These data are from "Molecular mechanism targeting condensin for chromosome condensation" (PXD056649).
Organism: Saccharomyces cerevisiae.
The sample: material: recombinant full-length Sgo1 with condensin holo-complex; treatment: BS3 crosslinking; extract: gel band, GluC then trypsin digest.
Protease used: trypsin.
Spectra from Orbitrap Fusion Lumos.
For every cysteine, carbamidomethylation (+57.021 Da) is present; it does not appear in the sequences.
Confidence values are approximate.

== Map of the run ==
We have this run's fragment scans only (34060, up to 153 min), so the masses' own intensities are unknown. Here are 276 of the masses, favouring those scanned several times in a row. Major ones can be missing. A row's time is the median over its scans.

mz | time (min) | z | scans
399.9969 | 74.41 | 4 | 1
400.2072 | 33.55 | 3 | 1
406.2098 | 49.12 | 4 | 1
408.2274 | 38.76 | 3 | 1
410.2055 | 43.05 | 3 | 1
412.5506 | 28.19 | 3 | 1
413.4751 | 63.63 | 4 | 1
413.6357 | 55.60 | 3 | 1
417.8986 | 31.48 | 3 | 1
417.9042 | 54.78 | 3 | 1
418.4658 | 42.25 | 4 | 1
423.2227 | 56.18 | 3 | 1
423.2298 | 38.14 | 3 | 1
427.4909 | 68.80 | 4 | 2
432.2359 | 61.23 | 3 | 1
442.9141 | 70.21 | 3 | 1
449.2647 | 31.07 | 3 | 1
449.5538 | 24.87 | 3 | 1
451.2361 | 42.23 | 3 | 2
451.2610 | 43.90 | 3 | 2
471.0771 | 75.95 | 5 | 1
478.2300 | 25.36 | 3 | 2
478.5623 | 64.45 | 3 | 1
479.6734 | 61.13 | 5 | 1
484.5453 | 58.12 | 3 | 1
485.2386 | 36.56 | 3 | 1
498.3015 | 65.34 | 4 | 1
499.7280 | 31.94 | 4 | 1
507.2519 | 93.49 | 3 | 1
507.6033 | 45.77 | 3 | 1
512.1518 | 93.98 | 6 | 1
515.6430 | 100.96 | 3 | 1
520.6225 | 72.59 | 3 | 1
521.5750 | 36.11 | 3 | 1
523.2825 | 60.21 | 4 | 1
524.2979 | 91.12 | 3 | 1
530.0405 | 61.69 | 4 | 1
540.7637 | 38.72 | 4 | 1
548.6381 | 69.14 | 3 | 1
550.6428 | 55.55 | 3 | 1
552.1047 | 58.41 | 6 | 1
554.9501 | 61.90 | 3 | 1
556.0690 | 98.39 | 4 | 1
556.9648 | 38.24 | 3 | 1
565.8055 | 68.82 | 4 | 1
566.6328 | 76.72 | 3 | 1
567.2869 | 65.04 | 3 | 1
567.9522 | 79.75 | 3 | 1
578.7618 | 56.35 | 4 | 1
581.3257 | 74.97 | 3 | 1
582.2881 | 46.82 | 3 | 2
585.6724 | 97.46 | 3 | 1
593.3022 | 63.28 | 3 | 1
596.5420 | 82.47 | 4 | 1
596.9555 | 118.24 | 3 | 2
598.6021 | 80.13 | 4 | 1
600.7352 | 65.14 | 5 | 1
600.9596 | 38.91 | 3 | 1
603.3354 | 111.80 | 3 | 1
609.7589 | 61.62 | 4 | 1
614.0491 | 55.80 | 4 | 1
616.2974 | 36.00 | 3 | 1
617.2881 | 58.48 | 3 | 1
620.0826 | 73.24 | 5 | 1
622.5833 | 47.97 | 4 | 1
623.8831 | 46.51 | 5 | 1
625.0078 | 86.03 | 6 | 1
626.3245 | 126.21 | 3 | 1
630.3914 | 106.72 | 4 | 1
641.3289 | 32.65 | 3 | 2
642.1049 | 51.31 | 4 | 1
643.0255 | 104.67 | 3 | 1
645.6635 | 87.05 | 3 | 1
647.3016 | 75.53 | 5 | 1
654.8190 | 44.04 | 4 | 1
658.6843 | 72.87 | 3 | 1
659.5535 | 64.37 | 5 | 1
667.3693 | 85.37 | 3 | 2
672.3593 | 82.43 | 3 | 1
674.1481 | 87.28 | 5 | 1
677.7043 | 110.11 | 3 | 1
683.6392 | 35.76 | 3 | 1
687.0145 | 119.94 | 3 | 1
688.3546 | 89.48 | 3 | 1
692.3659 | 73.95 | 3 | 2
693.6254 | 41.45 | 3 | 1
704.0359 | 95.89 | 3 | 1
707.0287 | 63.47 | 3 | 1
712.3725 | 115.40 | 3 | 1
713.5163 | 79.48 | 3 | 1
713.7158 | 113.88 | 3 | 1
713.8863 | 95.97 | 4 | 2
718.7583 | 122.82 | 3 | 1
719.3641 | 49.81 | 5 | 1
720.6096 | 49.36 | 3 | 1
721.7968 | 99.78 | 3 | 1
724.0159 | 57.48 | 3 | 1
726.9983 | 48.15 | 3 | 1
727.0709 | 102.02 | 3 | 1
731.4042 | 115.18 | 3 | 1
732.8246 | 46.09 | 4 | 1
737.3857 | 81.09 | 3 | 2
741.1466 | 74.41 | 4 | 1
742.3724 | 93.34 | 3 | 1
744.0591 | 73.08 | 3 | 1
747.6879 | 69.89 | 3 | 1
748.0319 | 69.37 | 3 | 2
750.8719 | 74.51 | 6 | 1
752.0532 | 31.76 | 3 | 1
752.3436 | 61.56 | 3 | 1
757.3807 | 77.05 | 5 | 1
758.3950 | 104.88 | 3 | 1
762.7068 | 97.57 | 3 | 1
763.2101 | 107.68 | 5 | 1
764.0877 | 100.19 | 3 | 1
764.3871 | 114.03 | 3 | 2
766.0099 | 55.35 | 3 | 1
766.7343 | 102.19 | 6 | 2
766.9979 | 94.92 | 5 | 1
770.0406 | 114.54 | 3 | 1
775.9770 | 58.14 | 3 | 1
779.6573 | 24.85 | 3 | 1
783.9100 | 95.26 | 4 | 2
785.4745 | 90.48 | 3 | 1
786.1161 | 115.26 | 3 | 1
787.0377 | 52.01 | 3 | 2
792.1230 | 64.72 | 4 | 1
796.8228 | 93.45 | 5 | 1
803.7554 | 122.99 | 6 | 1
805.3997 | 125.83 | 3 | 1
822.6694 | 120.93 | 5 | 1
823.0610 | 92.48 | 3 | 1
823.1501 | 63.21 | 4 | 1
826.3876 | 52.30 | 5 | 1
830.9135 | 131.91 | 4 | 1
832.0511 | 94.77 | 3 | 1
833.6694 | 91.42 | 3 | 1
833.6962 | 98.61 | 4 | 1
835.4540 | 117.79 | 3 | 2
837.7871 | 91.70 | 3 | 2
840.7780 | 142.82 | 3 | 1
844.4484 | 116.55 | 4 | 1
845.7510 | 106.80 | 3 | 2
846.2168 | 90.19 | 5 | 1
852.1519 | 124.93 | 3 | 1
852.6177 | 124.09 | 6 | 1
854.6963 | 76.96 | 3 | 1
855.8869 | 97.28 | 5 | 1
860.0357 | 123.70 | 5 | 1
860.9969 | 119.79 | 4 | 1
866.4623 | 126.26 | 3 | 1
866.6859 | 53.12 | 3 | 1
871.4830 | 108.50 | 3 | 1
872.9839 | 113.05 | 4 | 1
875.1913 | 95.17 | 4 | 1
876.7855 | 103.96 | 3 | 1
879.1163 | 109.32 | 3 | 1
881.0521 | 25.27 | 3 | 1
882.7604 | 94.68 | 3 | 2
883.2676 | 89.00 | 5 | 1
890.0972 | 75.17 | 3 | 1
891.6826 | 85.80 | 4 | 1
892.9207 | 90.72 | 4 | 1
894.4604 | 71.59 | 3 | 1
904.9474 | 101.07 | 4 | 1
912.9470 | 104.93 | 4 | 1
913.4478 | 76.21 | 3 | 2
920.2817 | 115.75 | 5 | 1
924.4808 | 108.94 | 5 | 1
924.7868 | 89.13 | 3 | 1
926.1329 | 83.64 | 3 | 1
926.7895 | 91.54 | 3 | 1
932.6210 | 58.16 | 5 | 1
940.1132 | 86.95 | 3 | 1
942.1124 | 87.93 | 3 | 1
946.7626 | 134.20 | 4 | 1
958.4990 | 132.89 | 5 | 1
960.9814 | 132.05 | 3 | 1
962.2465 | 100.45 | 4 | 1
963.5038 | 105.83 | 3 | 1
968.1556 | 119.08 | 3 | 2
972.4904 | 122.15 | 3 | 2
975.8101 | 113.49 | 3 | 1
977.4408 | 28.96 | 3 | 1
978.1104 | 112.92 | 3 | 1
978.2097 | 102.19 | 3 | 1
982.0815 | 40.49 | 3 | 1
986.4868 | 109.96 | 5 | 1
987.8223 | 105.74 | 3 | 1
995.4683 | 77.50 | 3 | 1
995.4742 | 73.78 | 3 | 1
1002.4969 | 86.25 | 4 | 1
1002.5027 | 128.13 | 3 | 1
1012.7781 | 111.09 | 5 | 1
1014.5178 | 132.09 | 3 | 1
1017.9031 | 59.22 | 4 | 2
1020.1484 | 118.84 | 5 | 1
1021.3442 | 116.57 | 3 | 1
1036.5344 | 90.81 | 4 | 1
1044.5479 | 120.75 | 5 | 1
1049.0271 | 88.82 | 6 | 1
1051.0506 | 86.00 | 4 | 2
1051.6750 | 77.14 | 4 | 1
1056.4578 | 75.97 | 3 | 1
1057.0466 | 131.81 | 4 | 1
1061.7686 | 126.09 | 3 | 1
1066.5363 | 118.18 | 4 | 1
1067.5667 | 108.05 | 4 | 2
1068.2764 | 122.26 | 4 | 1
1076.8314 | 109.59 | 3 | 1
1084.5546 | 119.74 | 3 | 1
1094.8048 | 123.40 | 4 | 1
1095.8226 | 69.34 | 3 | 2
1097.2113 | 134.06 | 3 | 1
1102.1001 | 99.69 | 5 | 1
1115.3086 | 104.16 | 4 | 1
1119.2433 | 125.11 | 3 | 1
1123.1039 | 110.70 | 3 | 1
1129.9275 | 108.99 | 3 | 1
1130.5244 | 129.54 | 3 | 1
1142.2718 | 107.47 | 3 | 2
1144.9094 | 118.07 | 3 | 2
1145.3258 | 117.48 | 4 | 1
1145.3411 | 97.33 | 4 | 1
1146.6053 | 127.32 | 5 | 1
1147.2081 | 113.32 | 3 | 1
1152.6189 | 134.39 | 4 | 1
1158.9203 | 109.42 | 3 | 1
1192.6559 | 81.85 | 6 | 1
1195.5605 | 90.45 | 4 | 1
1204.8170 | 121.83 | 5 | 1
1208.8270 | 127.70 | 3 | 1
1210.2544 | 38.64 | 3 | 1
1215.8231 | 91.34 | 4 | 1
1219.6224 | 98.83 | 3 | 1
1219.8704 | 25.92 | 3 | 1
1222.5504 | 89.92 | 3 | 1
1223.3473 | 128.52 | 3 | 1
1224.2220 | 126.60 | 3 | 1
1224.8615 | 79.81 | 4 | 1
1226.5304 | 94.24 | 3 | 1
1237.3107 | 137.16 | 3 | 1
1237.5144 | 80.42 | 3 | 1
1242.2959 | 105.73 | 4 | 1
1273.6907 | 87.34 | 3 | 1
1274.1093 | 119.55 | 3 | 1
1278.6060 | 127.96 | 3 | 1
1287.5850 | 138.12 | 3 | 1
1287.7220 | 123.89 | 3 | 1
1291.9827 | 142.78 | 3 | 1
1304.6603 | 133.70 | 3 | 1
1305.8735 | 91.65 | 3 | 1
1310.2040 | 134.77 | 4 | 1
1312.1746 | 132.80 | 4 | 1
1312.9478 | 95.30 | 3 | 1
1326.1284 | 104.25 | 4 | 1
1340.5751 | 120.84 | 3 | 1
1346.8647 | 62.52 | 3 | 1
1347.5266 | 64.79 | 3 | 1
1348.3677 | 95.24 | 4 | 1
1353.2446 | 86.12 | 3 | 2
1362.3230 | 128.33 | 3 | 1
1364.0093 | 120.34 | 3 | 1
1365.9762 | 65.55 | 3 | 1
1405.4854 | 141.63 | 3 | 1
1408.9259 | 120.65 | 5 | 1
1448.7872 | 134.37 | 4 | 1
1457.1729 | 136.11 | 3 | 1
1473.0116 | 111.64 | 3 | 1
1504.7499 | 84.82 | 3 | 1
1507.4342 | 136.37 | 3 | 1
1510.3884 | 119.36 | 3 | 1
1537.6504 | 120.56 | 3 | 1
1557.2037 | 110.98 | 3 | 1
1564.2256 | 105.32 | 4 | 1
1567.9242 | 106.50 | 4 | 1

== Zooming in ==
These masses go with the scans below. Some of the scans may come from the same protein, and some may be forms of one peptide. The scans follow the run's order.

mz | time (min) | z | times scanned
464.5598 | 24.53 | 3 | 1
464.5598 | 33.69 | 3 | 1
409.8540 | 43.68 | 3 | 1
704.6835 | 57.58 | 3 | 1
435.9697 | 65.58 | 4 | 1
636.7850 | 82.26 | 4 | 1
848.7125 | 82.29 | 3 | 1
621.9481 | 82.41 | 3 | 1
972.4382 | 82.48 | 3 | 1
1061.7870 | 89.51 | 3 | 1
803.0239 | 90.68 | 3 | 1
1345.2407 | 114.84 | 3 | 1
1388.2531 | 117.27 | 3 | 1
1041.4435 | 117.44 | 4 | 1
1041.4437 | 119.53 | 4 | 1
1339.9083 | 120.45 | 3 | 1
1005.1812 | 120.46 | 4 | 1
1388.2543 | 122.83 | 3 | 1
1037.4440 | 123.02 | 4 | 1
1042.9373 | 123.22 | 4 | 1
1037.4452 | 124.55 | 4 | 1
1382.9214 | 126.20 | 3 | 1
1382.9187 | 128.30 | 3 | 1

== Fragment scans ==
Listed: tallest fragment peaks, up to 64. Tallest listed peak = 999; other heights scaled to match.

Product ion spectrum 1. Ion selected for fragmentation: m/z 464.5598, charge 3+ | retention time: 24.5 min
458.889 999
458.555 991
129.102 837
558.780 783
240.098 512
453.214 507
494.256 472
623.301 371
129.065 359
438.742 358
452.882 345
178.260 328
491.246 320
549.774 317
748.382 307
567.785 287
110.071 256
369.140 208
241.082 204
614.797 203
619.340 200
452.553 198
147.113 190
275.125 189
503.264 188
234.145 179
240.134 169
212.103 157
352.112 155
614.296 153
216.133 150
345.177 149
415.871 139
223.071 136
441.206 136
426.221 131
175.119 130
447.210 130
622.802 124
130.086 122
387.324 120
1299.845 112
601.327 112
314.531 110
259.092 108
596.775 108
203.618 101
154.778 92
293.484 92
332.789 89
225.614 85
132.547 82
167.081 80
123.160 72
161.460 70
Best candidate: EQEEKEKEQSK (0.99)
From: Condensin complex subunit 2 (BRN1, P38170)
Marked peaks: 129.102 y1-18; 130.086 y1-17; 147.113 y1; 216.133 y2-18; 234.145 y2; 240.098 b2-18; 241.082 b2-17; 259.092 int. EE; 345.177 y3-17; 369.140 b3-18; 438.742 y7^2; 458.555 precursor-18^3; 458.889 precursor-18^3 13C; 491.246 y4; 494.256 y8-18^2; 503.264 y8^2; 558.780 y9-18^2; 567.785 y9^2; 601.327 y5-18; 619.340 y5; 623.301 y10-17^2; 748.382 y6

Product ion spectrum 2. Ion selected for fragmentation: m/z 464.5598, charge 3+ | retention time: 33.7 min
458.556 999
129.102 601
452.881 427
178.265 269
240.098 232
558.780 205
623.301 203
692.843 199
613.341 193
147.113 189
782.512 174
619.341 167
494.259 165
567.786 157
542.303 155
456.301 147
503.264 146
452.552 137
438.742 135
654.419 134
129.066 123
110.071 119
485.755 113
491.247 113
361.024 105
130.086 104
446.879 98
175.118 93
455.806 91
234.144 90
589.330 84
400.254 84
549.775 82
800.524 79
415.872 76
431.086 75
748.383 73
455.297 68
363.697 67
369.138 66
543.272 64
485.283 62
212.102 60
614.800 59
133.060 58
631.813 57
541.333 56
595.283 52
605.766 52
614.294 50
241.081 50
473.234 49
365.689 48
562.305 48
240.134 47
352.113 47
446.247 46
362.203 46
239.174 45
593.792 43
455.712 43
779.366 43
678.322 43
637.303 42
Same precursor as scan 1, but 9 min later. Shared peaks include scan 1's y1, y2, y4, y5, y6, y7^2, y8^2 and y9^2.
Best candidate: EQEEKEKEQSK (0.99)
From: Condensin complex subunit 2 (BRN1, P38170)
Marked peaks: 129.102 y1-18; 130.086 y1-17; 147.113 y1; 234.144 y2; 240.098 b2-18; 241.081 b2-17; 362.203 y3; 365.689 y6-18^2; 369.138 b3-18; 438.742 y7^2; 458.556 precursor-18^3; 473.234 y4-18; 491.247 y4; 494.259 y8-18^2; 503.264 y8^2; 558.780 y9-18^2; 567.786 y9^2; 619.341 y5; 623.301 y10-17^2; 631.813 y10^2; 748.383 y6

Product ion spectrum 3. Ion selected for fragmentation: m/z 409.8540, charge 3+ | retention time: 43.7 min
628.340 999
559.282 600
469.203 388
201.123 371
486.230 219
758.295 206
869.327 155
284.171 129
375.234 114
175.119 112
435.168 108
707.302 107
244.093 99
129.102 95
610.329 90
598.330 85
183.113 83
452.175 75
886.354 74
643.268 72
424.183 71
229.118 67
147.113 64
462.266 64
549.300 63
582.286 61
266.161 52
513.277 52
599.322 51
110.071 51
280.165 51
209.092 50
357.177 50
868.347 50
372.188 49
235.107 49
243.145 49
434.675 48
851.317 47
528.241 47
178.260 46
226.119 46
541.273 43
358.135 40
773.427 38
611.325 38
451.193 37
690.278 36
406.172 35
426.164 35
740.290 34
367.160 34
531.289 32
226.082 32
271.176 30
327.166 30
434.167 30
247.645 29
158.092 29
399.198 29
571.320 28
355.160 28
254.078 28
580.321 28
Best candidate: LDLQDDEDHK (0.99)
From: Condensin complex subunit 2 (BRN1, P38170)
Marked peaks: 110.071 imm(H); 129.102 y1-18; 147.113 y1; 201.123 a2; 229.118 b2; 266.161 y2-18; 284.171 y2; 357.177 int. DLQ; 399.198 y3; 434.675 y7-18^2; 435.168 y7-17^2; 528.241 y4; 643.268 y5; 740.290 y6-18; 758.295 y6; 868.347 y7-18; 869.327 y7-17; 886.354 y7

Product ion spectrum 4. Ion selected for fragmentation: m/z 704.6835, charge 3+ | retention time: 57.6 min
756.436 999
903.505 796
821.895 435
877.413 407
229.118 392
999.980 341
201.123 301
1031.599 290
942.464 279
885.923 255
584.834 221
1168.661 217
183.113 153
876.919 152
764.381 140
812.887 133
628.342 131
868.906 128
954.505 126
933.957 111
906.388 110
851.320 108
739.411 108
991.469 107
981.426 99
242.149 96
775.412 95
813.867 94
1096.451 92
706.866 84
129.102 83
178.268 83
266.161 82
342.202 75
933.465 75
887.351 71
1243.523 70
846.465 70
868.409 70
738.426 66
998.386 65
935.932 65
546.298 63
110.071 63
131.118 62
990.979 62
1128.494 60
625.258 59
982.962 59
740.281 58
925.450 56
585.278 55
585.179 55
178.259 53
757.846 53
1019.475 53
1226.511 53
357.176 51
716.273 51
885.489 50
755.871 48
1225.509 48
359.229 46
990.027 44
Relative to scan 3, this peptide measures about 884.49 Da heavier. Shared peaks include that scan's b2. Shifted by that mass: scan 3's y1 to 1031.599 (y8 here), y2 to 1168.661 (y9 here).
Best candidate: LDLQDDEDHKFPIRENK (0.99)
From: Condensin complex subunit 2 (BRN1, P38170)
Marked peaks: 110.071 imm(H); 129.102 y1-18; 201.123 a2; 229.118 b2; 242.149 int. LQ; 266.161 int. HK; 342.202 b3; 357.176 int. DLQ; 546.298 y4; 584.834 y9^2; 706.866 y11^2; 738.426 y6-18; 739.411 y6-17; 755.871 y12-17^2; 756.436 y6; 764.381 y12^2; 812.887 y13-18^2; 821.895 y13^2; 876.919 y14-18^2; 877.413 y14-17^2; 885.489 y7-18; 885.923 y14^2; 903.505 y7; 933.465 y15-18^2; 933.957 y15-17^2; 942.464 y15^2; 990.979 y16-18^2; 991.469 y16-17^2; 999.980 y16^2; 1031.599 y8; 1168.661 y9

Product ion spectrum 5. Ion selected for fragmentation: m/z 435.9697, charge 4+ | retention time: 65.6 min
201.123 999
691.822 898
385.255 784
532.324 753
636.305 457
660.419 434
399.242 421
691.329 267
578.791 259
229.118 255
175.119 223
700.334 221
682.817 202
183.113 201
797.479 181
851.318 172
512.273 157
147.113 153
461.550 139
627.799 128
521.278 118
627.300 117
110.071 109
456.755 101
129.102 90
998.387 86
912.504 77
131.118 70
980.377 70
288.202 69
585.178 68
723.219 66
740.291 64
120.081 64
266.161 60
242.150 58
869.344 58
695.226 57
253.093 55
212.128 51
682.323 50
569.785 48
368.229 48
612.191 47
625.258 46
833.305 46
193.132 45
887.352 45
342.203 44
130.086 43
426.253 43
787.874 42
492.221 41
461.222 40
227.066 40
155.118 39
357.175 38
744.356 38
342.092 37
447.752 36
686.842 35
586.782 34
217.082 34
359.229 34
Compared with scan 4, the neutral mass is about 371.18 Da lighter. Recurring here: that scan's b2 and b3. Moved by the same mass: scan 4's y4 to 175.119 (y1 here), y6 to 385.255 (y3 here), y7 to 532.324 (y4 here), y8 to 660.419 (y5 here), y9 to 797.479 (y6 here).
Best candidate: LDLQDDEDHKFPIR (0.99)
From: Condensin complex subunit 2 (BRN1, P38170)
Marked peaks: 110.071 imm(H); 120.081 imm(F); 175.119 y1; 193.132 y3^2; 201.123 a2; 229.118 b2; 242.150 int. LQ; 253.093 int. DH; 266.161 int. HK; 288.202 y2; 342.203 b3; 357.175 int. DLQ; 368.229 y3-17; 385.255 y3; 399.242 y6^2; 447.752 y7-18^2; 456.755 y7^2; 512.273 y8-18^2; 521.278 y8^2; 532.324 y4; 569.785 y9-18^2; 578.791 y9^2; 627.300 y10-18^2; 627.799 y10-18^2 13C; 636.305 y10^2; 660.419 y5; 691.329 y11-18^2; 691.822 y11-17^2; 700.334 y11^2; 797.479 y6; 912.504 y7

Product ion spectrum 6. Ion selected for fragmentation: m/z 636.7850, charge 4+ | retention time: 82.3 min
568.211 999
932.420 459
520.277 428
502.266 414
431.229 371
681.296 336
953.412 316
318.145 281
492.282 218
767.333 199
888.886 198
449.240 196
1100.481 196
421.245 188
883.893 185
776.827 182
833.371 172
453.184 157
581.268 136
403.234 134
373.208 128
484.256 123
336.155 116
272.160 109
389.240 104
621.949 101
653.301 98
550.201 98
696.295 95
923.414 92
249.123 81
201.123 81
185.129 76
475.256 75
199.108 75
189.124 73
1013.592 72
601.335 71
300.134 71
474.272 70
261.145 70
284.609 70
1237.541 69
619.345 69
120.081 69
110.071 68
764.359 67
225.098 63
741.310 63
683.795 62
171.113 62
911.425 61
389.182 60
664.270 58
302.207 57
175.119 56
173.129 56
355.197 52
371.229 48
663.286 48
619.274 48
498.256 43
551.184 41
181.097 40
Best candidate: HSNNDIPTIADEHFWADNYER (0.99)
From: Condensin complex subunit 2 (BRN1, P38170)
Marked peaks: 110.071 imm(H); 120.081 imm(F); 171.113 int. PT-28; 175.119 y1; 181.097 int. PT-18; 185.129 int. IA; 199.108 int. PT; 225.098 b2; 284.609 b5^2; 453.184 b4; 498.256 int. PTIAD; 550.201 b5-18; 551.184 b5-17; 568.211 b5; 581.268 y4; 619.274 y9^2; 621.949 y15^3; 653.301 a6; 663.286 b6-18; 664.270 b6-17; 681.296 b6; 683.795 y10^2; 696.295 y5; 741.310 y11^2; 767.333 y6; 776.827 y12^2; 833.371 y13^2; 883.893 y14^2; 923.414 y15-18^2; 932.420 y15^2; 953.412 y7; 1100.481 y8; 1237.541 y9

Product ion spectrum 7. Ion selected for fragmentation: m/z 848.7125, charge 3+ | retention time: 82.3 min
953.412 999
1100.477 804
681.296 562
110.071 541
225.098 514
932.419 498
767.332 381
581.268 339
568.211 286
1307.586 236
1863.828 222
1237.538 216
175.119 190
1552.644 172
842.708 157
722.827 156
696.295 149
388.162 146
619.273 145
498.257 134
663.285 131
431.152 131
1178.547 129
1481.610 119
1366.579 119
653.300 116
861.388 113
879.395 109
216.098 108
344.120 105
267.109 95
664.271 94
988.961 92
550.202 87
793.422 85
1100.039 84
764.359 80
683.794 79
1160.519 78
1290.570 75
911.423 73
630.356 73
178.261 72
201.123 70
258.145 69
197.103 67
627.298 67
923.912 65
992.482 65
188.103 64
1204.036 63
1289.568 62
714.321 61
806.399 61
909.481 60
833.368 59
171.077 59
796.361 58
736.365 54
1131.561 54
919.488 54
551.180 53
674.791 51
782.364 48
The same neutral mass as scan 6, in a different charge state and at about the same time. Recurring here: that scan's y6, y7, y8, y9, y9^2, y10^2, y13^2 and y15^2.
Best candidate: HSNNDIPTIADEHFWADNYER (0.99)
From: Condensin complex subunit 2 (BRN1, P38170)
Marked peaks: 110.071 imm(H); 175.119 y1; 197.103 a2; 225.098 b2; 267.109 int. EH; 344.120 int. NND; 431.152 int. SNND; 498.257 int. PTIAD; 550.202 b5-18; 551.180 b5-17; 568.211 b5; 581.268 y4; 619.273 y9^2; 627.298 int. PTIADE; 653.300 a6; 663.285 b6-18; 664.271 b6-17; 674.791 y10-18^2; 681.296 b6; 683.794 y10^2; 696.295 y5; 722.827 b13^2; 767.332 y6; 796.361 b14^2; 833.368 y13^2; 842.708 precursor-18^3; 861.388 b8-18; 879.395 b8; 923.912 y15-17^2; 932.419 y15^2; 953.412 y7; 988.961 y16^2; 992.482 b9; 1100.477 y8; 1160.519 y19^2; 1178.547 b11; 1204.036 y20^2; 1237.538 y9; 1289.568 b12-18; 1290.570 b12-17; 1307.586 b12; 1366.579 y10; 1481.610 y11; 1552.644 y12; 1863.828 y15

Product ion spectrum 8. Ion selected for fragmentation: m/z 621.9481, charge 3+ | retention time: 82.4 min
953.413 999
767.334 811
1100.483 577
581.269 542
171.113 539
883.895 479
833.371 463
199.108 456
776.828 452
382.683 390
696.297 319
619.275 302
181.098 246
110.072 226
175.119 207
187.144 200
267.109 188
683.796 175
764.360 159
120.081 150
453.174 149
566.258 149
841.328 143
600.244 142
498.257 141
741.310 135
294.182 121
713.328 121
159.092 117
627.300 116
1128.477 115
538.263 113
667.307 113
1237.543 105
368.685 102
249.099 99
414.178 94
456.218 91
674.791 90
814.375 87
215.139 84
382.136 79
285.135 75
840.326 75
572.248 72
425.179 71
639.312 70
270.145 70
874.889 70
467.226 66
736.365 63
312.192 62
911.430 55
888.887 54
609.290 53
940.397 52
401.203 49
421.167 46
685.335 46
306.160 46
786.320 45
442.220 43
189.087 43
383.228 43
Compared with scan 6, this peptide measures about 680.29 Da lighter. The peaks in common include scan 6's y8, y9, y9^2, y10^2, y11^2, y12^2, y13^2 and y14^2.
Best candidate: PTIADEHFWADNYER (0.99)
From: Condensin complex subunit 2 (BRN1, P38170)
Marked peaks: 110.072 imm(H); 120.081 imm(F); 159.092 imm(W); 171.113 a2; 175.119 y1; 181.098 b2-18; 187.144 int. TI-28; 199.108 b2; 215.139 int. TI; 249.099 int. EH-18; 267.109 int. EH; 285.135 int. HF; 294.182 b3-18; 312.192 b3; 382.136 int. DEH; 382.683 b7^2; 383.228 b4; 401.203 int. TIAD; 414.178 int. EHF; 453.174 int. ADEH; 456.218 b8^2; 467.226 y3; 498.257 b5; 581.269 y4; 609.290 b6-18; 619.275 y9^2; 627.300 b6; 674.791 y10-18^2; 683.796 y10^2; 696.297 y5; 736.365 a7; 741.310 y11^2; 764.360 b7; 767.334 y6; 776.828 y12^2; 833.371 y13^2; 874.889 y14-18^2; 883.895 y14^2; 911.430 b8; 953.413 y7; 1100.483 y8; 1237.543 y9

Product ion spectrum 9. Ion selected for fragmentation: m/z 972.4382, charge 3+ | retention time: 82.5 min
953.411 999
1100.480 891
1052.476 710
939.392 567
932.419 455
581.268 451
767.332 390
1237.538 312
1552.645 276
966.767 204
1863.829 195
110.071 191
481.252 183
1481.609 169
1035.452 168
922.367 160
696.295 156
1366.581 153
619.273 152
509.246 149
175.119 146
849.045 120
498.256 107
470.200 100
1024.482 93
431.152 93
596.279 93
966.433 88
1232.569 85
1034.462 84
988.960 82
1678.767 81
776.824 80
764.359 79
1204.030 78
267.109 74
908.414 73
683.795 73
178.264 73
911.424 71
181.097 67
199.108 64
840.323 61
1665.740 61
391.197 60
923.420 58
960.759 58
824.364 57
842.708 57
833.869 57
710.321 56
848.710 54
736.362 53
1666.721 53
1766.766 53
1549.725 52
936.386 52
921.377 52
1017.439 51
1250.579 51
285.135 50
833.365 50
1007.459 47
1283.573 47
Relative to scan 7, the neutral mass is about 371.18 Da heavier. Shared peaks include that scan's y10^2, y11, y12, y13^2, y15, y15^2, y16^2 and y20^2. Moved by the same mass: that scan's b2 to 596.279 (b6 here), b5 to 939.392 (b9 here), b6 to 1052.476 (b10 here), b8 to 1250.579 (b12 here), b11 to 1549.725 (b15 here).
Best candidate: VSANHSNNDIPTIADEHFWADNYER (0.99)
From: Condensin complex subunit 2 (BRN1, P38170)
Marked peaks: 110.071 imm(H); 175.119 y1; 181.097 int. PT-18; 199.108 int. PT; 267.109 int. EH; 285.135 int. HF; 431.152 int. SNND; 470.200 b9^2; 481.252 a5; 498.256 int. PTIAD; 509.246 b5; 581.268 y4; 596.279 b6; 619.273 y9^2; 683.795 y10^2; 696.295 y5; 710.321 b7; 767.332 y6; 776.824 y12^2; 824.364 b8; 833.365 y13^2; 833.869 y13^2 13C; 908.414 b17^2; 921.377 b9-18; 922.367 b9-17; 923.420 y15-18^2; 932.419 y15^2; 936.386 y7-17; 939.392 b9; 953.411 y7; 966.433 precursor-18^3; 966.767 precursor-17^3; 988.960 y16^2; 1024.482 a10; 1034.462 b10-18; 1035.452 b10-17; 1052.476 b10; 1100.480 y8; 1204.030 y20^2; 1232.569 b12-18; 1237.538 y9; 1250.579 b12; 1366.581 y10; 1481.609 y11; 1549.725 b15; 1552.645 y12; 1665.740 y13; 1678.767 b16; 1766.766 y14; 1863.829 y15

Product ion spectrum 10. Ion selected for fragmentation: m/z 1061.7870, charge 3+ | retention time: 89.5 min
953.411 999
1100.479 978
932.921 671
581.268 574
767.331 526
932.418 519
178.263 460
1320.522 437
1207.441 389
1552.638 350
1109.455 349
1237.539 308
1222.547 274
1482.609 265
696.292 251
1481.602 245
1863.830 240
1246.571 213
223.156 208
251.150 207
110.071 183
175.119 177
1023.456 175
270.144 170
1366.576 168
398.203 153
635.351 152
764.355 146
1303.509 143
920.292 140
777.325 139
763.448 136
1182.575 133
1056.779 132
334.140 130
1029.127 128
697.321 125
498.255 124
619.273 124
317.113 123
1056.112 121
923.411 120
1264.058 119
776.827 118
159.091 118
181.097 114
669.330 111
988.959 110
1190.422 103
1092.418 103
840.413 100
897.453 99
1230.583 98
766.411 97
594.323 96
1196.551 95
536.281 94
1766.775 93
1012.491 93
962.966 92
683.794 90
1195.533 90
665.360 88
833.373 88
Against scan 9, the neutral mass is about 268.05 Da heavier. Recurring here: that scan's y11, y12, y12^2, y13^2, y14, y15, y15^2 and y16^2. Shifted by that mass: that scan's b8 to 1092.418 (b10 here), b9 to 1207.441 (b11 here), b10 to 1320.522 (b12 here).
Best candidate: STVSANHS[Phospho]NNDIPTIADEHFWADNYER (0.50); alternatively STVS[Phospho]ANHSNNDIPTIADEHFWADNYER (0.20); alternatively ST[Phospho]VSANHSNNDIPTIADEHFWADNYER (0.15); alternatively S[Phospho]TVSANHSNNDIPTIADEHFWADNYER (0.10)
The fragments leave the site open.
From: Condensin complex subunit 2 (BRN1, P38170)
Marked peaks for the first candidate: 110.071 imm(H); 159.091 imm(W); 175.119 y1; 270.144 b3-18; 498.255 int. PTIAD; 581.268 y4; 619.273 y9^2; 669.330 a7; 683.794 y10^2; 696.292 y5; 697.321 b7; 767.331 y6; 776.827 y12^2; 777.325 y12^2 13C; 833.373 y13^2; 923.411 y15-18^2; 932.418 y15^2; 932.921 y15^2 13C; 953.411 y7; 988.959 y16^2; 1029.127 precursor-98^3; 1056.112 precursor-17^3; 1092.418 b10; 1100.479 y8; 1109.455 b11-98; 1195.533 b22-98^2; 1207.441 b11; 1222.547 b12-98; 1237.539 y9; 1320.522 b12; 1366.576 y10; 1481.602 y11; 1482.609 y11 13C; 1552.638 y12; 1766.775 y14; 1863.830 y15

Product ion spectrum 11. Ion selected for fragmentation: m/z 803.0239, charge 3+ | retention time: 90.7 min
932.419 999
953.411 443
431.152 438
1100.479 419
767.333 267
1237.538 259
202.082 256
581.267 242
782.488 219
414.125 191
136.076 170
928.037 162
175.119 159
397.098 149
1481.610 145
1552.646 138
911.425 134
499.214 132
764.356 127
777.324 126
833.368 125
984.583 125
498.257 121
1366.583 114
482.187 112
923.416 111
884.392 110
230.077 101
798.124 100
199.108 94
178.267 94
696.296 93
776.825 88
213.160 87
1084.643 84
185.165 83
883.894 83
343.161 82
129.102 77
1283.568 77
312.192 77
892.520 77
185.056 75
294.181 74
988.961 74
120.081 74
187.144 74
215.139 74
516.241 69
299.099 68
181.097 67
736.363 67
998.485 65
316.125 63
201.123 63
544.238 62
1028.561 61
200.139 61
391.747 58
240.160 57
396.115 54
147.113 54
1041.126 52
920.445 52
Against scan 6, this peptide measures about 137.06 Da lighter. Recurring here: scan 6's y6, y7, y8, y9, y12^2, y13^2, y14^2 and y15^2. Moved by the same mass: that scan's b4 to 316.125 (b3 here), b5 to 431.152 (b4 here), b6 to 544.238 (b5 here).
Best candidate: SNNDIPTIADEHFWADNYER (0.99)
From: Condensin complex subunit 2 (BRN1, P38170)
Marked peaks: 120.081 imm(F); 136.076 imm(Y); 175.119 y1; 181.097 int. PT-18; 185.056 b2-17; 187.144 int. TI-28; 199.108 int. PT; 202.082 b2; 215.139 int. TI; 230.077 int. ND; 294.181 int. IPT-18; 299.099 b3-17; 312.192 int. IPT; 316.125 b3; 343.161 int. NDI; 414.125 b4-17; 431.152 b4; 498.257 int. PTIAD; 516.241 a5; 544.238 b5; 581.267 y4; 696.296 y5; 767.333 y6; 776.825 y12^2; 777.324 y12^2 13C; 833.368 y13^2; 883.894 y14^2; 884.392 y14^2 13C; 923.416 y15-18^2; 932.419 y15^2; 953.411 y7; 988.961 y16^2; 1100.479 y8; 1237.538 y9; 1366.583 y10; 1481.610 y11; 1552.646 y12

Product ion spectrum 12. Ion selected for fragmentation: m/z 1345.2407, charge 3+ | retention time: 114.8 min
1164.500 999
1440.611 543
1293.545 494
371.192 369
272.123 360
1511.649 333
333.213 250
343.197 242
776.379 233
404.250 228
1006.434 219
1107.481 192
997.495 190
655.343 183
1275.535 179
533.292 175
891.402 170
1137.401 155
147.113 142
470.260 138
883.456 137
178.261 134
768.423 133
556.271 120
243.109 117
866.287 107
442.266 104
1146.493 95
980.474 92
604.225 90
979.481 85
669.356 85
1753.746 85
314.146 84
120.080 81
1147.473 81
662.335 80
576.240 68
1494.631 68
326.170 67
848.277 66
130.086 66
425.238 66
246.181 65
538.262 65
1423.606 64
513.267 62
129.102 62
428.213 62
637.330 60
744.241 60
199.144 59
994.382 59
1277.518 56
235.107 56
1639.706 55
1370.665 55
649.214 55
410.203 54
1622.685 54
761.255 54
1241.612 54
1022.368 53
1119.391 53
Best candidate: VGDVVGGALDNPFEDDM[Oxidation]DGVDFNQAFEGTDDNEEASVK (0.99)
From: Condensin complex subunit 2 (BRN1, P38170)
Marked peaks: 120.080 imm(F); 129.102 a2; 130.086 y1-17; 147.113 y1; 199.144 int. VV; 243.109 int. NQ; 246.181 y2; 272.123 b3; 314.146 int. NQA; 333.213 y3; 343.197 a4; 371.192 b4; 404.250 y4; 442.266 a5; 470.260 b5; 533.292 y5; 604.225 int. PFEDD; 637.330 b8-18; 655.343 b8; 662.335 y6; 768.423 b9; 776.379 y7; 883.456 b10; 891.402 y8; 979.481 b11-18; 980.474 b11-17; 997.495 b11; 1006.434 y9; 1107.481 y10; 1146.493 y11-18; 1147.473 y11-17; 1164.500 y11; 1241.612 b13; 1275.535 y12-18; 1293.545 y12; 1370.665 b14; 1440.611 y13; 1494.631 y14-17; 1511.649 y14; 1622.685 y15-17; 1639.706 y15; 1753.746 y16

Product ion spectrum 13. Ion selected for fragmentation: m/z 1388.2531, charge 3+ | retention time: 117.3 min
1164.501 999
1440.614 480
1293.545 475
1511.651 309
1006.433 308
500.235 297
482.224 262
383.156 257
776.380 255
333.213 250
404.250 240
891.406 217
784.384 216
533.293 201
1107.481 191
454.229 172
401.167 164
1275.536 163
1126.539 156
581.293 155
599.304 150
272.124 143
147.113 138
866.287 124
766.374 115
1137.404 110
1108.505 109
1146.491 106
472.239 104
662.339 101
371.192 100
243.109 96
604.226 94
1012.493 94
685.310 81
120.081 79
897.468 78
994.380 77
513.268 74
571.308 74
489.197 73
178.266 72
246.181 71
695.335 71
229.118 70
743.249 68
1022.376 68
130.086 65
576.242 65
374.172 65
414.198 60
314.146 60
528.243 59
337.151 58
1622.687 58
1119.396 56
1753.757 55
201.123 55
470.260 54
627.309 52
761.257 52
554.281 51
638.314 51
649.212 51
Relative to scan 12, this peptide measures about 129.04 Da heavier. Recurring here: scan 12's y8, y9, y10, y11, y12, y13, y14 and y16. Moved by the same mass: that scan's b3 to 401.167 (b4 here), b4 to 500.235 (b5 here), b5 to 599.304 (b6 here), b8 to 784.384 (b9 here), b9 to 897.468 (b10 here).
Best candidate: EVGDVVGGALDNPFEDDM[Oxidation]DGVDFNQAFEGTDDNEEASVK (0.99)
From: Condensin complex subunit 2 (BRN1, P38170)
Marked peaks: 120.081 imm(F); 130.086 y1-17; 147.113 y1; 201.123 a2; 229.118 b2; 243.109 int. NQ; 246.181 y2; 272.124 int. VGD; 314.146 int. NQA; 333.213 y3; 371.192 int. VGDV; 374.172 int. PFE; 383.156 b4-18; 401.167 b4; 404.250 y4; 414.198 int. ALDN; 472.239 a5; 482.224 b5-18; 489.197 int. PFED; 500.235 b5; 533.293 y5; 571.308 a6; 581.293 b6-18; 599.304 b6; 604.226 int. PFEDD; 638.314 b7-18; 662.339 y6; 695.335 b8-18; 766.374 b9-18; 776.380 y7; 784.384 b9; 891.406 y8; 897.468 b10; 1006.433 y9; 1012.493 b11; 1107.481 y10; 1126.539 b12; 1146.491 y11-18; 1164.501 y11; 1275.536 y12-18; 1293.545 y12; 1440.614 y13; 1511.651 y14; 1622.687 y15-17; 1753.757 y16

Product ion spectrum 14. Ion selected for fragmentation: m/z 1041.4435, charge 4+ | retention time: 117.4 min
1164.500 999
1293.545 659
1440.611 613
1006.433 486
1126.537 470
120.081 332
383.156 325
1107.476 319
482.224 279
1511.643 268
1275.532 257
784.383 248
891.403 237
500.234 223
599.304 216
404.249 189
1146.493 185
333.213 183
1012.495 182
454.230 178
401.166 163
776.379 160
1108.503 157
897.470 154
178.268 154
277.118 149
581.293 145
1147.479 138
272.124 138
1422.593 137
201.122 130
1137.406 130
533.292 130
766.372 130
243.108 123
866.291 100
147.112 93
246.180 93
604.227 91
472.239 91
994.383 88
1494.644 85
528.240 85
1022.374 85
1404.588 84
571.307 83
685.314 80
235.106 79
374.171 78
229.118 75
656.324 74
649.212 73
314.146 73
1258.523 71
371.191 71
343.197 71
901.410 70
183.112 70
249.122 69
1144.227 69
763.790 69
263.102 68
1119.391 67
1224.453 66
The same neutral mass as scan 13, at another charge and at about the same time. The peaks in common include that scan's y7, y8, y9, y10, y11, y12, y13 and y14.
Best candidate: EVGDVVGGALDNPFEDDM[Oxidation]DGVDFNQAFEGTDDNEEASVK (0.99)
From: Condensin complex subunit 2 (BRN1, P38170)
Marked peaks: 120.081 imm(F); 147.112 y1; 201.122 a2; 229.118 b2; 235.106 int. DF-28; 243.108 int. NQ; 246.180 y2; 249.122 int. FE-28; 263.102 int. DF; 272.124 int. VGD; 277.118 int. FE; 314.146 int. NQA; 333.213 y3; 371.191 int. VGDV; 374.171 int. PFE; 383.156 b4-18; 401.166 b4; 404.249 y4; 472.239 a5; 482.224 b5-18; 500.234 b5; 533.292 y5; 571.307 a6; 581.293 b6-18; 599.304 b6; 604.227 int. PFEDD; 656.324 b7; 766.372 b9-18; 776.379 y7; 784.383 b9; 891.403 y8; 897.470 b10; 1006.433 y9; 1012.495 b11; 1107.476 y10; 1126.537 b12; 1146.493 y11-18; 1147.479 y11-17; 1164.500 y11; 1275.532 y12-18; 1293.545 y12; 1422.593 y13-18; 1440.611 y13; 1511.643 y14

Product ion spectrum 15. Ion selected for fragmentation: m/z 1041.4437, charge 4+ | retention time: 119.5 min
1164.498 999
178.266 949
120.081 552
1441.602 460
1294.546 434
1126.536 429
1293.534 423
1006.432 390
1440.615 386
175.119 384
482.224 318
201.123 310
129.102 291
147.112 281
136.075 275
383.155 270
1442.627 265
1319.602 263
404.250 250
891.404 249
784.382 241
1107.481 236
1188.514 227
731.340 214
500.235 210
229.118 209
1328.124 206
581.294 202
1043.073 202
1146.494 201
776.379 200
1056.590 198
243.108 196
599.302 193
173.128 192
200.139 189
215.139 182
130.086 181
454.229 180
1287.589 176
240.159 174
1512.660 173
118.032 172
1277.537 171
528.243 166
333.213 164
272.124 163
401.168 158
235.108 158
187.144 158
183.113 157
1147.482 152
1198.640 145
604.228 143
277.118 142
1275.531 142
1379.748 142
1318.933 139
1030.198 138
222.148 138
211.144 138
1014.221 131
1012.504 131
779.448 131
The same precursor as scan 14, but 2 min later. The peaks in common include scan 14's y4, y7, y8, y9, y10, y11, y12 and y13.
Best candidate: EVGDVVGGALDNPFEDDM[Oxidation]DGVDFNQAFEGTDDNEEASVK (0.90)
From: Condensin complex subunit 2 (BRN1, P38170)
Marked peaks: 120.081 imm(F); 129.102 y1-18; 130.086 y1-17; 147.112 y1; 201.123 a2; 229.118 b2; 243.108 int. NQ; 272.124 int. VGD; 277.118 int. FE; 333.213 y3; 383.155 b4-18; 401.168 b4; 404.250 y4; 482.224 b5-18; 500.235 b5; 581.294 b6-18; 599.302 b6; 604.228 int. PFEDD; 776.379 y7; 784.382 b9; 891.404 y8; 1006.432 y9; 1012.504 b11; 1107.481 y10; 1126.536 b12; 1146.494 y11-18; 1147.482 y11-17; 1164.498 y11; 1275.531 y12-18; 1293.534 y12; 1294.546 y12 13C; 1440.615 y13

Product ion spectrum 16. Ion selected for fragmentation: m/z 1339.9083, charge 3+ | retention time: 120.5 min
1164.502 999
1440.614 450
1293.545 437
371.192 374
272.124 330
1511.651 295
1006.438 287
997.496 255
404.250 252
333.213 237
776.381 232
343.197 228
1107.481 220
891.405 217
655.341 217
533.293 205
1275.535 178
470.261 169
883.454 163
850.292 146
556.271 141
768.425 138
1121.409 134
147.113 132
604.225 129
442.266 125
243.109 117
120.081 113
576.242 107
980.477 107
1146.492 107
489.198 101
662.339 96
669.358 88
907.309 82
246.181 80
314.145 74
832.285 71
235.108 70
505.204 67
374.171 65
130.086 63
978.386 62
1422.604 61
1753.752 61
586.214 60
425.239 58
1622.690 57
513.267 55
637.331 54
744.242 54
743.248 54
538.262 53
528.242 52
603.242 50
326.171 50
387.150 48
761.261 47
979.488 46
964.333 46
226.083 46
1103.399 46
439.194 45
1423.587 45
Relative to scan 12, the neutral mass is about 16.00 Da lighter. The peaks in common include scan 12's y8, y9, y10, y11, y12, y13, y14 and y16.
Best candidate: VGDVVGGALDNPFEDDMDGVDFNQAFEGTDDNEEASVK (0.99)
From: Condensin complex subunit 2 (BRN1, P38170)
Marked peaks: 120.081 imm(F); 130.086 y1-17; 147.113 y1; 243.109 int. NQ; 246.181 y2; 272.124 b3; 314.145 int. NQA; 333.213 y3; 343.197 a4; 371.192 b4; 374.171 int. PFE; 387.150 int. DGVD; 404.250 y4; 442.266 a5; 470.261 b5; 489.198 int. PFED; 505.204 int. DFNQ; 533.293 y5; 604.225 int. PFEDD; 637.331 b8-18; 655.341 b8; 662.339 y6; 768.425 b9; 776.381 y7; 883.454 b10; 891.405 y8; 979.488 b11-18; 980.477 b11-17; 997.496 b11; 1006.438 y9; 1107.481 y10; 1146.492 y11-18; 1164.502 y11; 1275.535 y12-18; 1293.545 y12; 1422.604 y13-18; 1423.587 y13-17; 1440.614 y13; 1511.651 y14; 1622.690 y15-17; 1753.752 y16

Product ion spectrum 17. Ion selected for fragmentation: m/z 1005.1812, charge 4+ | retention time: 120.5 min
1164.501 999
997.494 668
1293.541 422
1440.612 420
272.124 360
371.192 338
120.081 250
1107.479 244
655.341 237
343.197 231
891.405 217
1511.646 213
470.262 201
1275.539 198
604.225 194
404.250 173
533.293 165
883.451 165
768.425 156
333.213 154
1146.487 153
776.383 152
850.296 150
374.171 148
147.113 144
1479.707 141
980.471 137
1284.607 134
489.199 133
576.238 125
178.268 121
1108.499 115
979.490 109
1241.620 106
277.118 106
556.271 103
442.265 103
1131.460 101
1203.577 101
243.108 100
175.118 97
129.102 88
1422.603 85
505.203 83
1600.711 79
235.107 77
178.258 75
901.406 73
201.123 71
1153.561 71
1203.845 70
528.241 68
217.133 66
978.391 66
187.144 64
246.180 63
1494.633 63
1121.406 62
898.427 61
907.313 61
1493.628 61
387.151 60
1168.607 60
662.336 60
Same neutral mass as scan 16, in a different charge state and at about the same time. Shared peaks include that scan's y6, y7, y8, y10, y11, y12, y13 and y14.
Best candidate: VGDVVGGALDNPFEDDMDGVDFNQAFEGTDDNEEASVK (0.99)
From: Condensin complex subunit 2 (BRN1, P38170)
Marked peaks: 120.081 imm(F); 129.102 a2; 147.113 y1; 243.108 int. NQ; 246.180 y2; 272.124 b3; 277.118 int. FE; 333.213 y3; 343.197 a4; 371.192 b4; 374.171 int. PFE; 387.151 int. DGVD; 404.250 y4; 442.265 a5; 470.262 b5; 489.199 int. PFED; 505.203 int. DFNQ; 533.293 y5; 604.225 int. PFEDD; 655.341 b8; 662.336 y6; 768.425 b9; 776.383 y7; 883.451 b10; 891.405 y8; 979.490 b11-18; 980.471 b11-17; 997.494 b11; 1107.479 y10; 1146.487 y11-18; 1164.501 y11; 1241.620 b13; 1275.539 y12-18; 1293.541 y12; 1422.603 y13-18; 1440.612 y13; 1493.628 y14-18; 1494.633 y14-17; 1511.646 y14; 1600.711 b16

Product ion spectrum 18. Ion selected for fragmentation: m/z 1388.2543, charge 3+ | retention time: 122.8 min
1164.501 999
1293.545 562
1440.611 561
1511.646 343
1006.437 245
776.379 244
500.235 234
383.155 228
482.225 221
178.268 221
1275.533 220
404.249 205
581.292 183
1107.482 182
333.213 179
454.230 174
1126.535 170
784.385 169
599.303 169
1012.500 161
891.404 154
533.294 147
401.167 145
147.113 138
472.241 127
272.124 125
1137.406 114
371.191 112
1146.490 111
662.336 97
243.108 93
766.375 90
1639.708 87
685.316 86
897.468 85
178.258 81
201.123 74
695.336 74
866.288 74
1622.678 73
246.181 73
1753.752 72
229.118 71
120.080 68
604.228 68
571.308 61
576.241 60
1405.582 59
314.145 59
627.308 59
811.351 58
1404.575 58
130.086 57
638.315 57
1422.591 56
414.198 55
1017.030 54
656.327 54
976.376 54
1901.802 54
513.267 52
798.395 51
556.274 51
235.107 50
The same precursor as scan 13, but 6 min later. Recurring here: scan 13's y8, y9, y10, y11, y12, y13, y14 and y16.
Best candidate: EVGDVVGGALDNPFEDDM[Oxidation]DGVDFNQAFEGTDDNEEASVK (0.99)
From: Condensin complex subunit 2 (BRN1, P38170)
Marked peaks: 120.080 imm(F); 130.086 y1-17; 147.113 y1; 201.123 a2; 229.118 b2; 243.108 int. NQ; 246.181 y2; 272.124 int. VGD; 314.145 int. NQA; 333.213 y3; 371.191 int. VGDV; 383.155 b4-18; 401.167 b4; 404.249 y4; 414.198 int. ALDN; 472.241 a5; 482.225 b5-18; 500.235 b5; 533.294 y5; 571.308 a6; 581.292 b6-18; 599.303 b6; 604.228 int. PFEDD; 638.315 b7-18; 656.327 b7; 662.336 y6; 695.336 b8-18; 766.375 b9-18; 776.379 y7; 784.385 b9; 811.351 y15-18^2; 891.404 y8; 897.468 b10; 1006.437 y9; 1012.500 b11; 1107.482 y10; 1126.535 b12; 1146.490 y11-18; 1164.501 y11; 1275.533 y12-18; 1293.545 y12; 1422.591 y13-18; 1440.611 y13; 1511.646 y14; 1622.678 y15-17; 1639.708 y15; 1753.752 y16

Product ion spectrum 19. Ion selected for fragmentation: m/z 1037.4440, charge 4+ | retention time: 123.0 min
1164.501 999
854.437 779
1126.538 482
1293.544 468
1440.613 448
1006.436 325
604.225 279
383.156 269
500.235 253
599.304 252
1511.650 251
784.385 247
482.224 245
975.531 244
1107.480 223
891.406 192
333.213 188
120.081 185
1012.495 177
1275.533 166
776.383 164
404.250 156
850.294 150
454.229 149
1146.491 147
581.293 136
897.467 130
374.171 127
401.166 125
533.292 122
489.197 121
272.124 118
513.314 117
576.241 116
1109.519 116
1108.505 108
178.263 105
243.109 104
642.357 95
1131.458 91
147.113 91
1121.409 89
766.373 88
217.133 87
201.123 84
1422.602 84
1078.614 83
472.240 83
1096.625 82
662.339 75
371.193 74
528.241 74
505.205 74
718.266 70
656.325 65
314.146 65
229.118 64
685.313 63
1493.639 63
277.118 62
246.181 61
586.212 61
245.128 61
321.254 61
Compared with scan 13, this peptide measures about 15.99 Da lighter. The peaks in common include that scan's y7, y8, y9, y10, y11, y12, y13 and y14.
Best candidate: EVGDVVGGALDNPFEDDMDGVDFNQAFEGTDDNEEASVK (0.99)
From: Condensin complex subunit 2 (BRN1, P38170)
Marked peaks: 120.081 imm(F); 147.113 y1; 201.123 a2; 217.133 int. PF-28; 229.118 b2; 243.109 int. NQ; 245.128 int. PF; 246.181 y2; 272.124 int. VGD; 277.118 int. FE; 314.146 int. NQA; 333.213 y3; 371.193 int. VGDV; 374.171 int. PFE; 383.156 b4-18; 401.166 b4; 404.250 y4; 472.240 a5; 482.224 b5-18; 489.197 int. PFED; 500.235 b5; 505.205 int. DFNQ; 533.292 y5; 581.293 b6-18; 599.304 b6; 604.225 int. PFEDD; 656.325 b7; 662.339 y6; 766.373 b9-18; 776.383 y7; 784.385 b9; 891.406 y8; 897.467 b10; 1006.436 y9; 1012.495 b11; 1107.480 y10; 1109.519 b12-17; 1126.538 b12; 1146.491 y11-18; 1164.501 y11; 1275.533 y12-18; 1293.544 y12; 1422.602 y13-18; 1440.613 y13; 1493.639 y14-18; 1511.650 y14

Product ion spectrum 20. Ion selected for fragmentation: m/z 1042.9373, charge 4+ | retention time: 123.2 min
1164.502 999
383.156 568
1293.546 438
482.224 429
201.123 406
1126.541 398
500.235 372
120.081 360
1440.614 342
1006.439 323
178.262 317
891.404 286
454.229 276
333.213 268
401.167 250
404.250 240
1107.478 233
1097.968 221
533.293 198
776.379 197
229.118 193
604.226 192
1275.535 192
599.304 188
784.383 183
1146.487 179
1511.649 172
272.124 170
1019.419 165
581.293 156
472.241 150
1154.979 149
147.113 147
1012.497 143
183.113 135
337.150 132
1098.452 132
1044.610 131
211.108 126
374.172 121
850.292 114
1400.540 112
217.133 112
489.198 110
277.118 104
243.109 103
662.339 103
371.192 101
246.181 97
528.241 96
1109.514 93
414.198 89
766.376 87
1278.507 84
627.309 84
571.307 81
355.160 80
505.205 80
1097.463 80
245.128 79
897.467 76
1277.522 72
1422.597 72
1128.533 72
Against scan 19, the neutral mass is about 21.97 Da heavier. The peaks in common include scan 19's y7, y8, y9, y10, y11, y12, y13 and y14.
Best candidate: EVGDVVGGALDNPFEDDMDGVDFNQAFEGTDDNEEASVK with a sodium ion in place of a proton (+21.982 Da); the site is not settled (0.90)
From: Condensin complex subunit 2 (BRN1, P38170)
Marked peaks: 120.081 imm(F); 147.113 y1; 201.123 a2; 211.108 b2-18; 217.133 int. PF-28; 229.118 b2; 243.109 int. NQ; 245.128 int. PF; 246.181 y2; 272.124 int. VGD; 277.118 int. FE; 333.213 y3; 371.192 int. VGDV; 374.172 int. PFE; 383.156 b4-18; 401.167 b4; 404.250 y4; 414.198 int. ALDN; 472.241 a5; 482.224 b5-18; 489.198 int. PFED; 500.235 b5; 533.293 y5; 571.307 a6; 581.293 b6-18; 599.304 b6; 604.226 int. PFEDD; 662.339 y6; 766.376 b9-18; 776.379 y7; 784.383 b9; 891.404 y8; 897.467 b10; 1006.439 y9; 1012.497 b11; 1019.419 y18^2; 1097.463 y20^2; 1107.478 y10; 1109.514 b12-17; 1126.541 b12; 1146.487 y11-18; 1154.979 y21^2; 1164.502 y11; 1275.535 y12-18; 1293.546 y12; 1422.597 y13-18; 1440.614 y13; 1511.649 y14

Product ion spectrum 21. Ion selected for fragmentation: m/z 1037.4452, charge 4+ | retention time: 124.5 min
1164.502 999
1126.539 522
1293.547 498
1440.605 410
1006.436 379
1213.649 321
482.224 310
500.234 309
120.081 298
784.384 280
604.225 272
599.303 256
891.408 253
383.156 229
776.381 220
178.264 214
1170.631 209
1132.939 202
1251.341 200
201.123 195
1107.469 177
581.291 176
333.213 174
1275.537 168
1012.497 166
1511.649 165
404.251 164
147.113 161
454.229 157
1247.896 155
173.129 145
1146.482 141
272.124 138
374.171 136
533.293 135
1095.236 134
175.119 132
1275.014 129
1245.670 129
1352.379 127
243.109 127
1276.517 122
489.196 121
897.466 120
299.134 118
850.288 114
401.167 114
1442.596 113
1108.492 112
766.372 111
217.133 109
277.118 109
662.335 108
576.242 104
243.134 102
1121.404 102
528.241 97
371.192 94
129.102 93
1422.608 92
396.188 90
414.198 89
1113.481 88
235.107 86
Same precursor as scan 19, but 2 min later. The peaks in common include that scan's y7, y8, y9, y10, y11, y12, y13 and y14.
Best candidate: EVGDVVGGALDNPFEDDMDGVDFNQAFEGTDDNEEASVK (0.99)
From: Condensin complex subunit 2 (BRN1, P38170)
Marked peaks: 120.081 imm(F); 129.102 y1-18; 147.113 y1; 201.123 a2; 243.109 int. NQ; 272.124 int. VGD; 277.118 int. FE; 333.213 y3; 371.192 int. VGDV; 374.171 int. PFE; 383.156 b4-18; 401.167 b4; 404.251 y4; 414.198 int. ALDN; 482.224 b5-18; 489.196 int. PFED; 500.234 b5; 533.293 y5; 581.291 b6-18; 599.303 b6; 604.225 int. PFEDD; 662.335 y6; 766.372 b9-18; 776.381 y7; 784.384 b9; 891.408 y8; 897.466 b10; 1006.436 y9; 1012.497 b11; 1107.469 y10; 1126.539 b12; 1146.482 y11-18; 1164.502 y11; 1275.537 y12-18; 1276.517 y12-17; 1293.547 y12; 1422.608 y13-18; 1440.605 y13; 1511.649 y14

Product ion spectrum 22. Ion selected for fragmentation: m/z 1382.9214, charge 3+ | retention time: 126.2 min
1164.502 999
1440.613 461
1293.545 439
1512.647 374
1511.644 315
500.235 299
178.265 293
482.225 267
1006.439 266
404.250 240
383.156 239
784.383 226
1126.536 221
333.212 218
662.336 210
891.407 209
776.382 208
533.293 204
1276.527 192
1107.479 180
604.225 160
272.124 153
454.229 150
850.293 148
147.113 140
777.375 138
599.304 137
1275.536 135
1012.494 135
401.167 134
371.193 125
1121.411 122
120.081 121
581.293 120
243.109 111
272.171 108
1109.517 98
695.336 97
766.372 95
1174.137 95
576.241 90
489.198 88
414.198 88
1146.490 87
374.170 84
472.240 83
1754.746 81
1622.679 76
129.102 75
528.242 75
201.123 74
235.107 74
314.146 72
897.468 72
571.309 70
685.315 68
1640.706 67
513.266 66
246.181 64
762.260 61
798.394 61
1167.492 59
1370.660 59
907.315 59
Same neutral mass as scan 19, at another charge, but 3 min later. The peaks in common include scan 19's y7, y8, y9, y10, y11, y12, y13 and y14.
Best candidate: EVGDVVGGALDNPFEDDMDGVDFNQAFEGTDDNEEASVK (0.99)
From: Condensin complex subunit 2 (BRN1, P38170)
Marked peaks: 120.081 imm(F); 129.102 y1-18; 147.113 y1; 201.123 a2; 243.109 int. NQ; 246.181 y2; 272.124 int. VGD; 314.146 int. NQA; 333.212 y3; 371.193 int. VGDV; 374.170 int. PFE; 383.156 b4-18; 401.167 b4; 404.250 y4; 414.198 int. ALDN; 472.240 a5; 482.225 b5-18; 489.198 int. PFED; 500.235 b5; 533.293 y5; 571.309 a6; 581.293 b6-18; 599.304 b6; 604.225 int. PFEDD; 662.336 y6; 695.336 b8-18; 766.372 b9-18; 776.382 y7; 784.383 b9; 891.407 y8; 897.468 b10; 1006.439 y9; 1012.494 b11; 1107.479 y10; 1109.517 b12-17; 1126.536 b12; 1146.490 y11-18; 1164.502 y11; 1275.536 y12-18; 1276.527 y12-17; 1293.545 y12; 1370.660 b14; 1440.613 y13; 1511.644 y14; 1512.647 y14 13C; 1622.679 y15-17

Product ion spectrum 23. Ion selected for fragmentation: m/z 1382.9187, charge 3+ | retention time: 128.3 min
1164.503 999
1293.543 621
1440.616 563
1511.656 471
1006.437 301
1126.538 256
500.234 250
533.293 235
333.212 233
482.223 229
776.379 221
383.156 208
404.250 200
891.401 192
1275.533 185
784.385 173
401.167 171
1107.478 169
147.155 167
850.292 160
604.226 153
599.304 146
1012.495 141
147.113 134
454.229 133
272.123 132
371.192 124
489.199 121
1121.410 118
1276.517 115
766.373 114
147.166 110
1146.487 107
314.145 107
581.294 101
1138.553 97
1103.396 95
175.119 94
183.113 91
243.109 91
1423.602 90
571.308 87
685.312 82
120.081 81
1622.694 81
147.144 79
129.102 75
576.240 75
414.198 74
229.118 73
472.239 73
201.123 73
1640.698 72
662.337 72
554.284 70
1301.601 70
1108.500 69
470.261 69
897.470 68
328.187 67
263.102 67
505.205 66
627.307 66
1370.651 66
Same precursor as scan 22, but 2 min later. Shared peaks include that scan's y7, y8, y9, y10, y11, y12, y13 and y14.
Best candidate: EVGDVVGGALDNPFEDDMDGVDFNQAFEGTDDNEEASVK (0.99)
From: Condensin complex subunit 2 (BRN1, P38170)
Marked peaks: 120.081 imm(F); 129.102 y1-18; 147.113 y1; 201.123 a2; 229.118 b2; 243.109 int. NQ; 263.102 int. DF; 272.123 int. VGD; 314.145 int. NQA; 333.212 y3; 371.192 int. VGDV; 383.156 b4-18; 401.167 b4; 404.250 y4; 414.198 int. ALDN; 472.239 a5; 482.223 b5-18; 489.199 int. PFED; 500.234 b5; 505.205 int. DFNQ; 533.293 y5; 571.308 a6; 581.294 b6-18; 599.304 b6; 604.226 int. PFEDD; 662.337 y6; 766.373 b9-18; 776.379 y7; 784.385 b9; 891.401 y8; 897.470 b10; 1006.437 y9; 1012.495 b11; 1107.478 y10; 1126.538 b12; 1146.487 y11-18; 1164.503 y11; 1275.533 y12-18; 1276.517 y12-17; 1293.543 y12; 1370.651 b14; 1440.616 y13; 1511.656 y14; 1622.694 y15-17

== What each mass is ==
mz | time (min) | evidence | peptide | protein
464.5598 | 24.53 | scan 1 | EQEEKEKEQSK | BRN1
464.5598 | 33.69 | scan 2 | EQEEKEKEQSK | BRN1
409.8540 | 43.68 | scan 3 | LDLQDDEDHK | BRN1
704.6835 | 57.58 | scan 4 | LDLQDDEDHKFPIRENK | BRN1
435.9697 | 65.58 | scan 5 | LDLQDDEDHKFPIR | BRN1
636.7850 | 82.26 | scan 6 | HSNNDIPTIADEHFWADNYER | BRN1
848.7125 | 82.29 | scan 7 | HSNNDIPTIADEHFWADNYER | BRN1
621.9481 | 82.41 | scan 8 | PTIADEHFWADNYER | BRN1
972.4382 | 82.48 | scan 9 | VSANHSNNDIPTIADEHFWADNYER | BRN1
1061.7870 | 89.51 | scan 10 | STVSANHS[Phospho]NNDIPTIADEHFWADNYER (site uncertain) | BRN1
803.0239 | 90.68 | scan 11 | SNNDIPTIADEHFWADNYER | BRN1
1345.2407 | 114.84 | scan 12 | VGDVVGGALDNPFEDDM[Oxidation]DGVDFNQAFEGTDDNEEASVK | BRN1
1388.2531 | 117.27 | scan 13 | EVGDVVGGALDNPFEDDM[Oxidation]DGVDFNQAFEGTDDNEEASVK | BRN1
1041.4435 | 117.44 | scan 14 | EVGDVVGGALDNPFEDDM[Oxidation]DGVDFNQAFEGTDDNEEASVK | BRN1
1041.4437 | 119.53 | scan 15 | EVGDVVGGALDNPFEDDM[Oxidation]DGVDFNQAFEGTDDNEEASVK | BRN1
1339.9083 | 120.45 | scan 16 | VGDVVGGALDNPFEDDMDGVDFNQAFEGTDDNEEASVK | BRN1
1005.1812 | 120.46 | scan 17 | VGDVVGGALDNPFEDDMDGVDFNQAFEGTDDNEEASVK | BRN1
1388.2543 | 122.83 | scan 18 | EVGDVVGGALDNPFEDDM[Oxidation]DGVDFNQAFEGTDDNEEASVK | BRN1
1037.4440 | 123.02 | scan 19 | EVGDVVGGALDNPFEDDMDGVDFNQAFEGTDDNEEASVK | BRN1
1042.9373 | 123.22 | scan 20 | EVGDVVGGALDNPFEDDMDGVDFNQAFEGTDDNEEASVK plus a sodium ion in place of a proton (+21.982 Da), site not determined | BRN1
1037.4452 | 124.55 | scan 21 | EVGDVVGGALDNPFEDDMDGVDFNQAFEGTDDNEEASVK | BRN1
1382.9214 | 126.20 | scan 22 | EVGDVVGGALDNPFEDDMDGVDFNQAFEGTDDNEEASVK | BRN1
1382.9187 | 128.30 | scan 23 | EVGDVVGGALDNPFEDDMDGVDFNQAFEGTDDNEEASVK | BRN1

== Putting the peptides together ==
- Scans 1, 2, 3, 4, 5, 6, 7, 8, 9, 10, 11, 12, 13, 14, 15, 16, 17, 18, 19, 20, 21, 22 and 23: 11 peptides of Condensin complex subunit 2 (BRN1, P38170). These scans cover residues 541-567 and 569-635 of its 754 residues.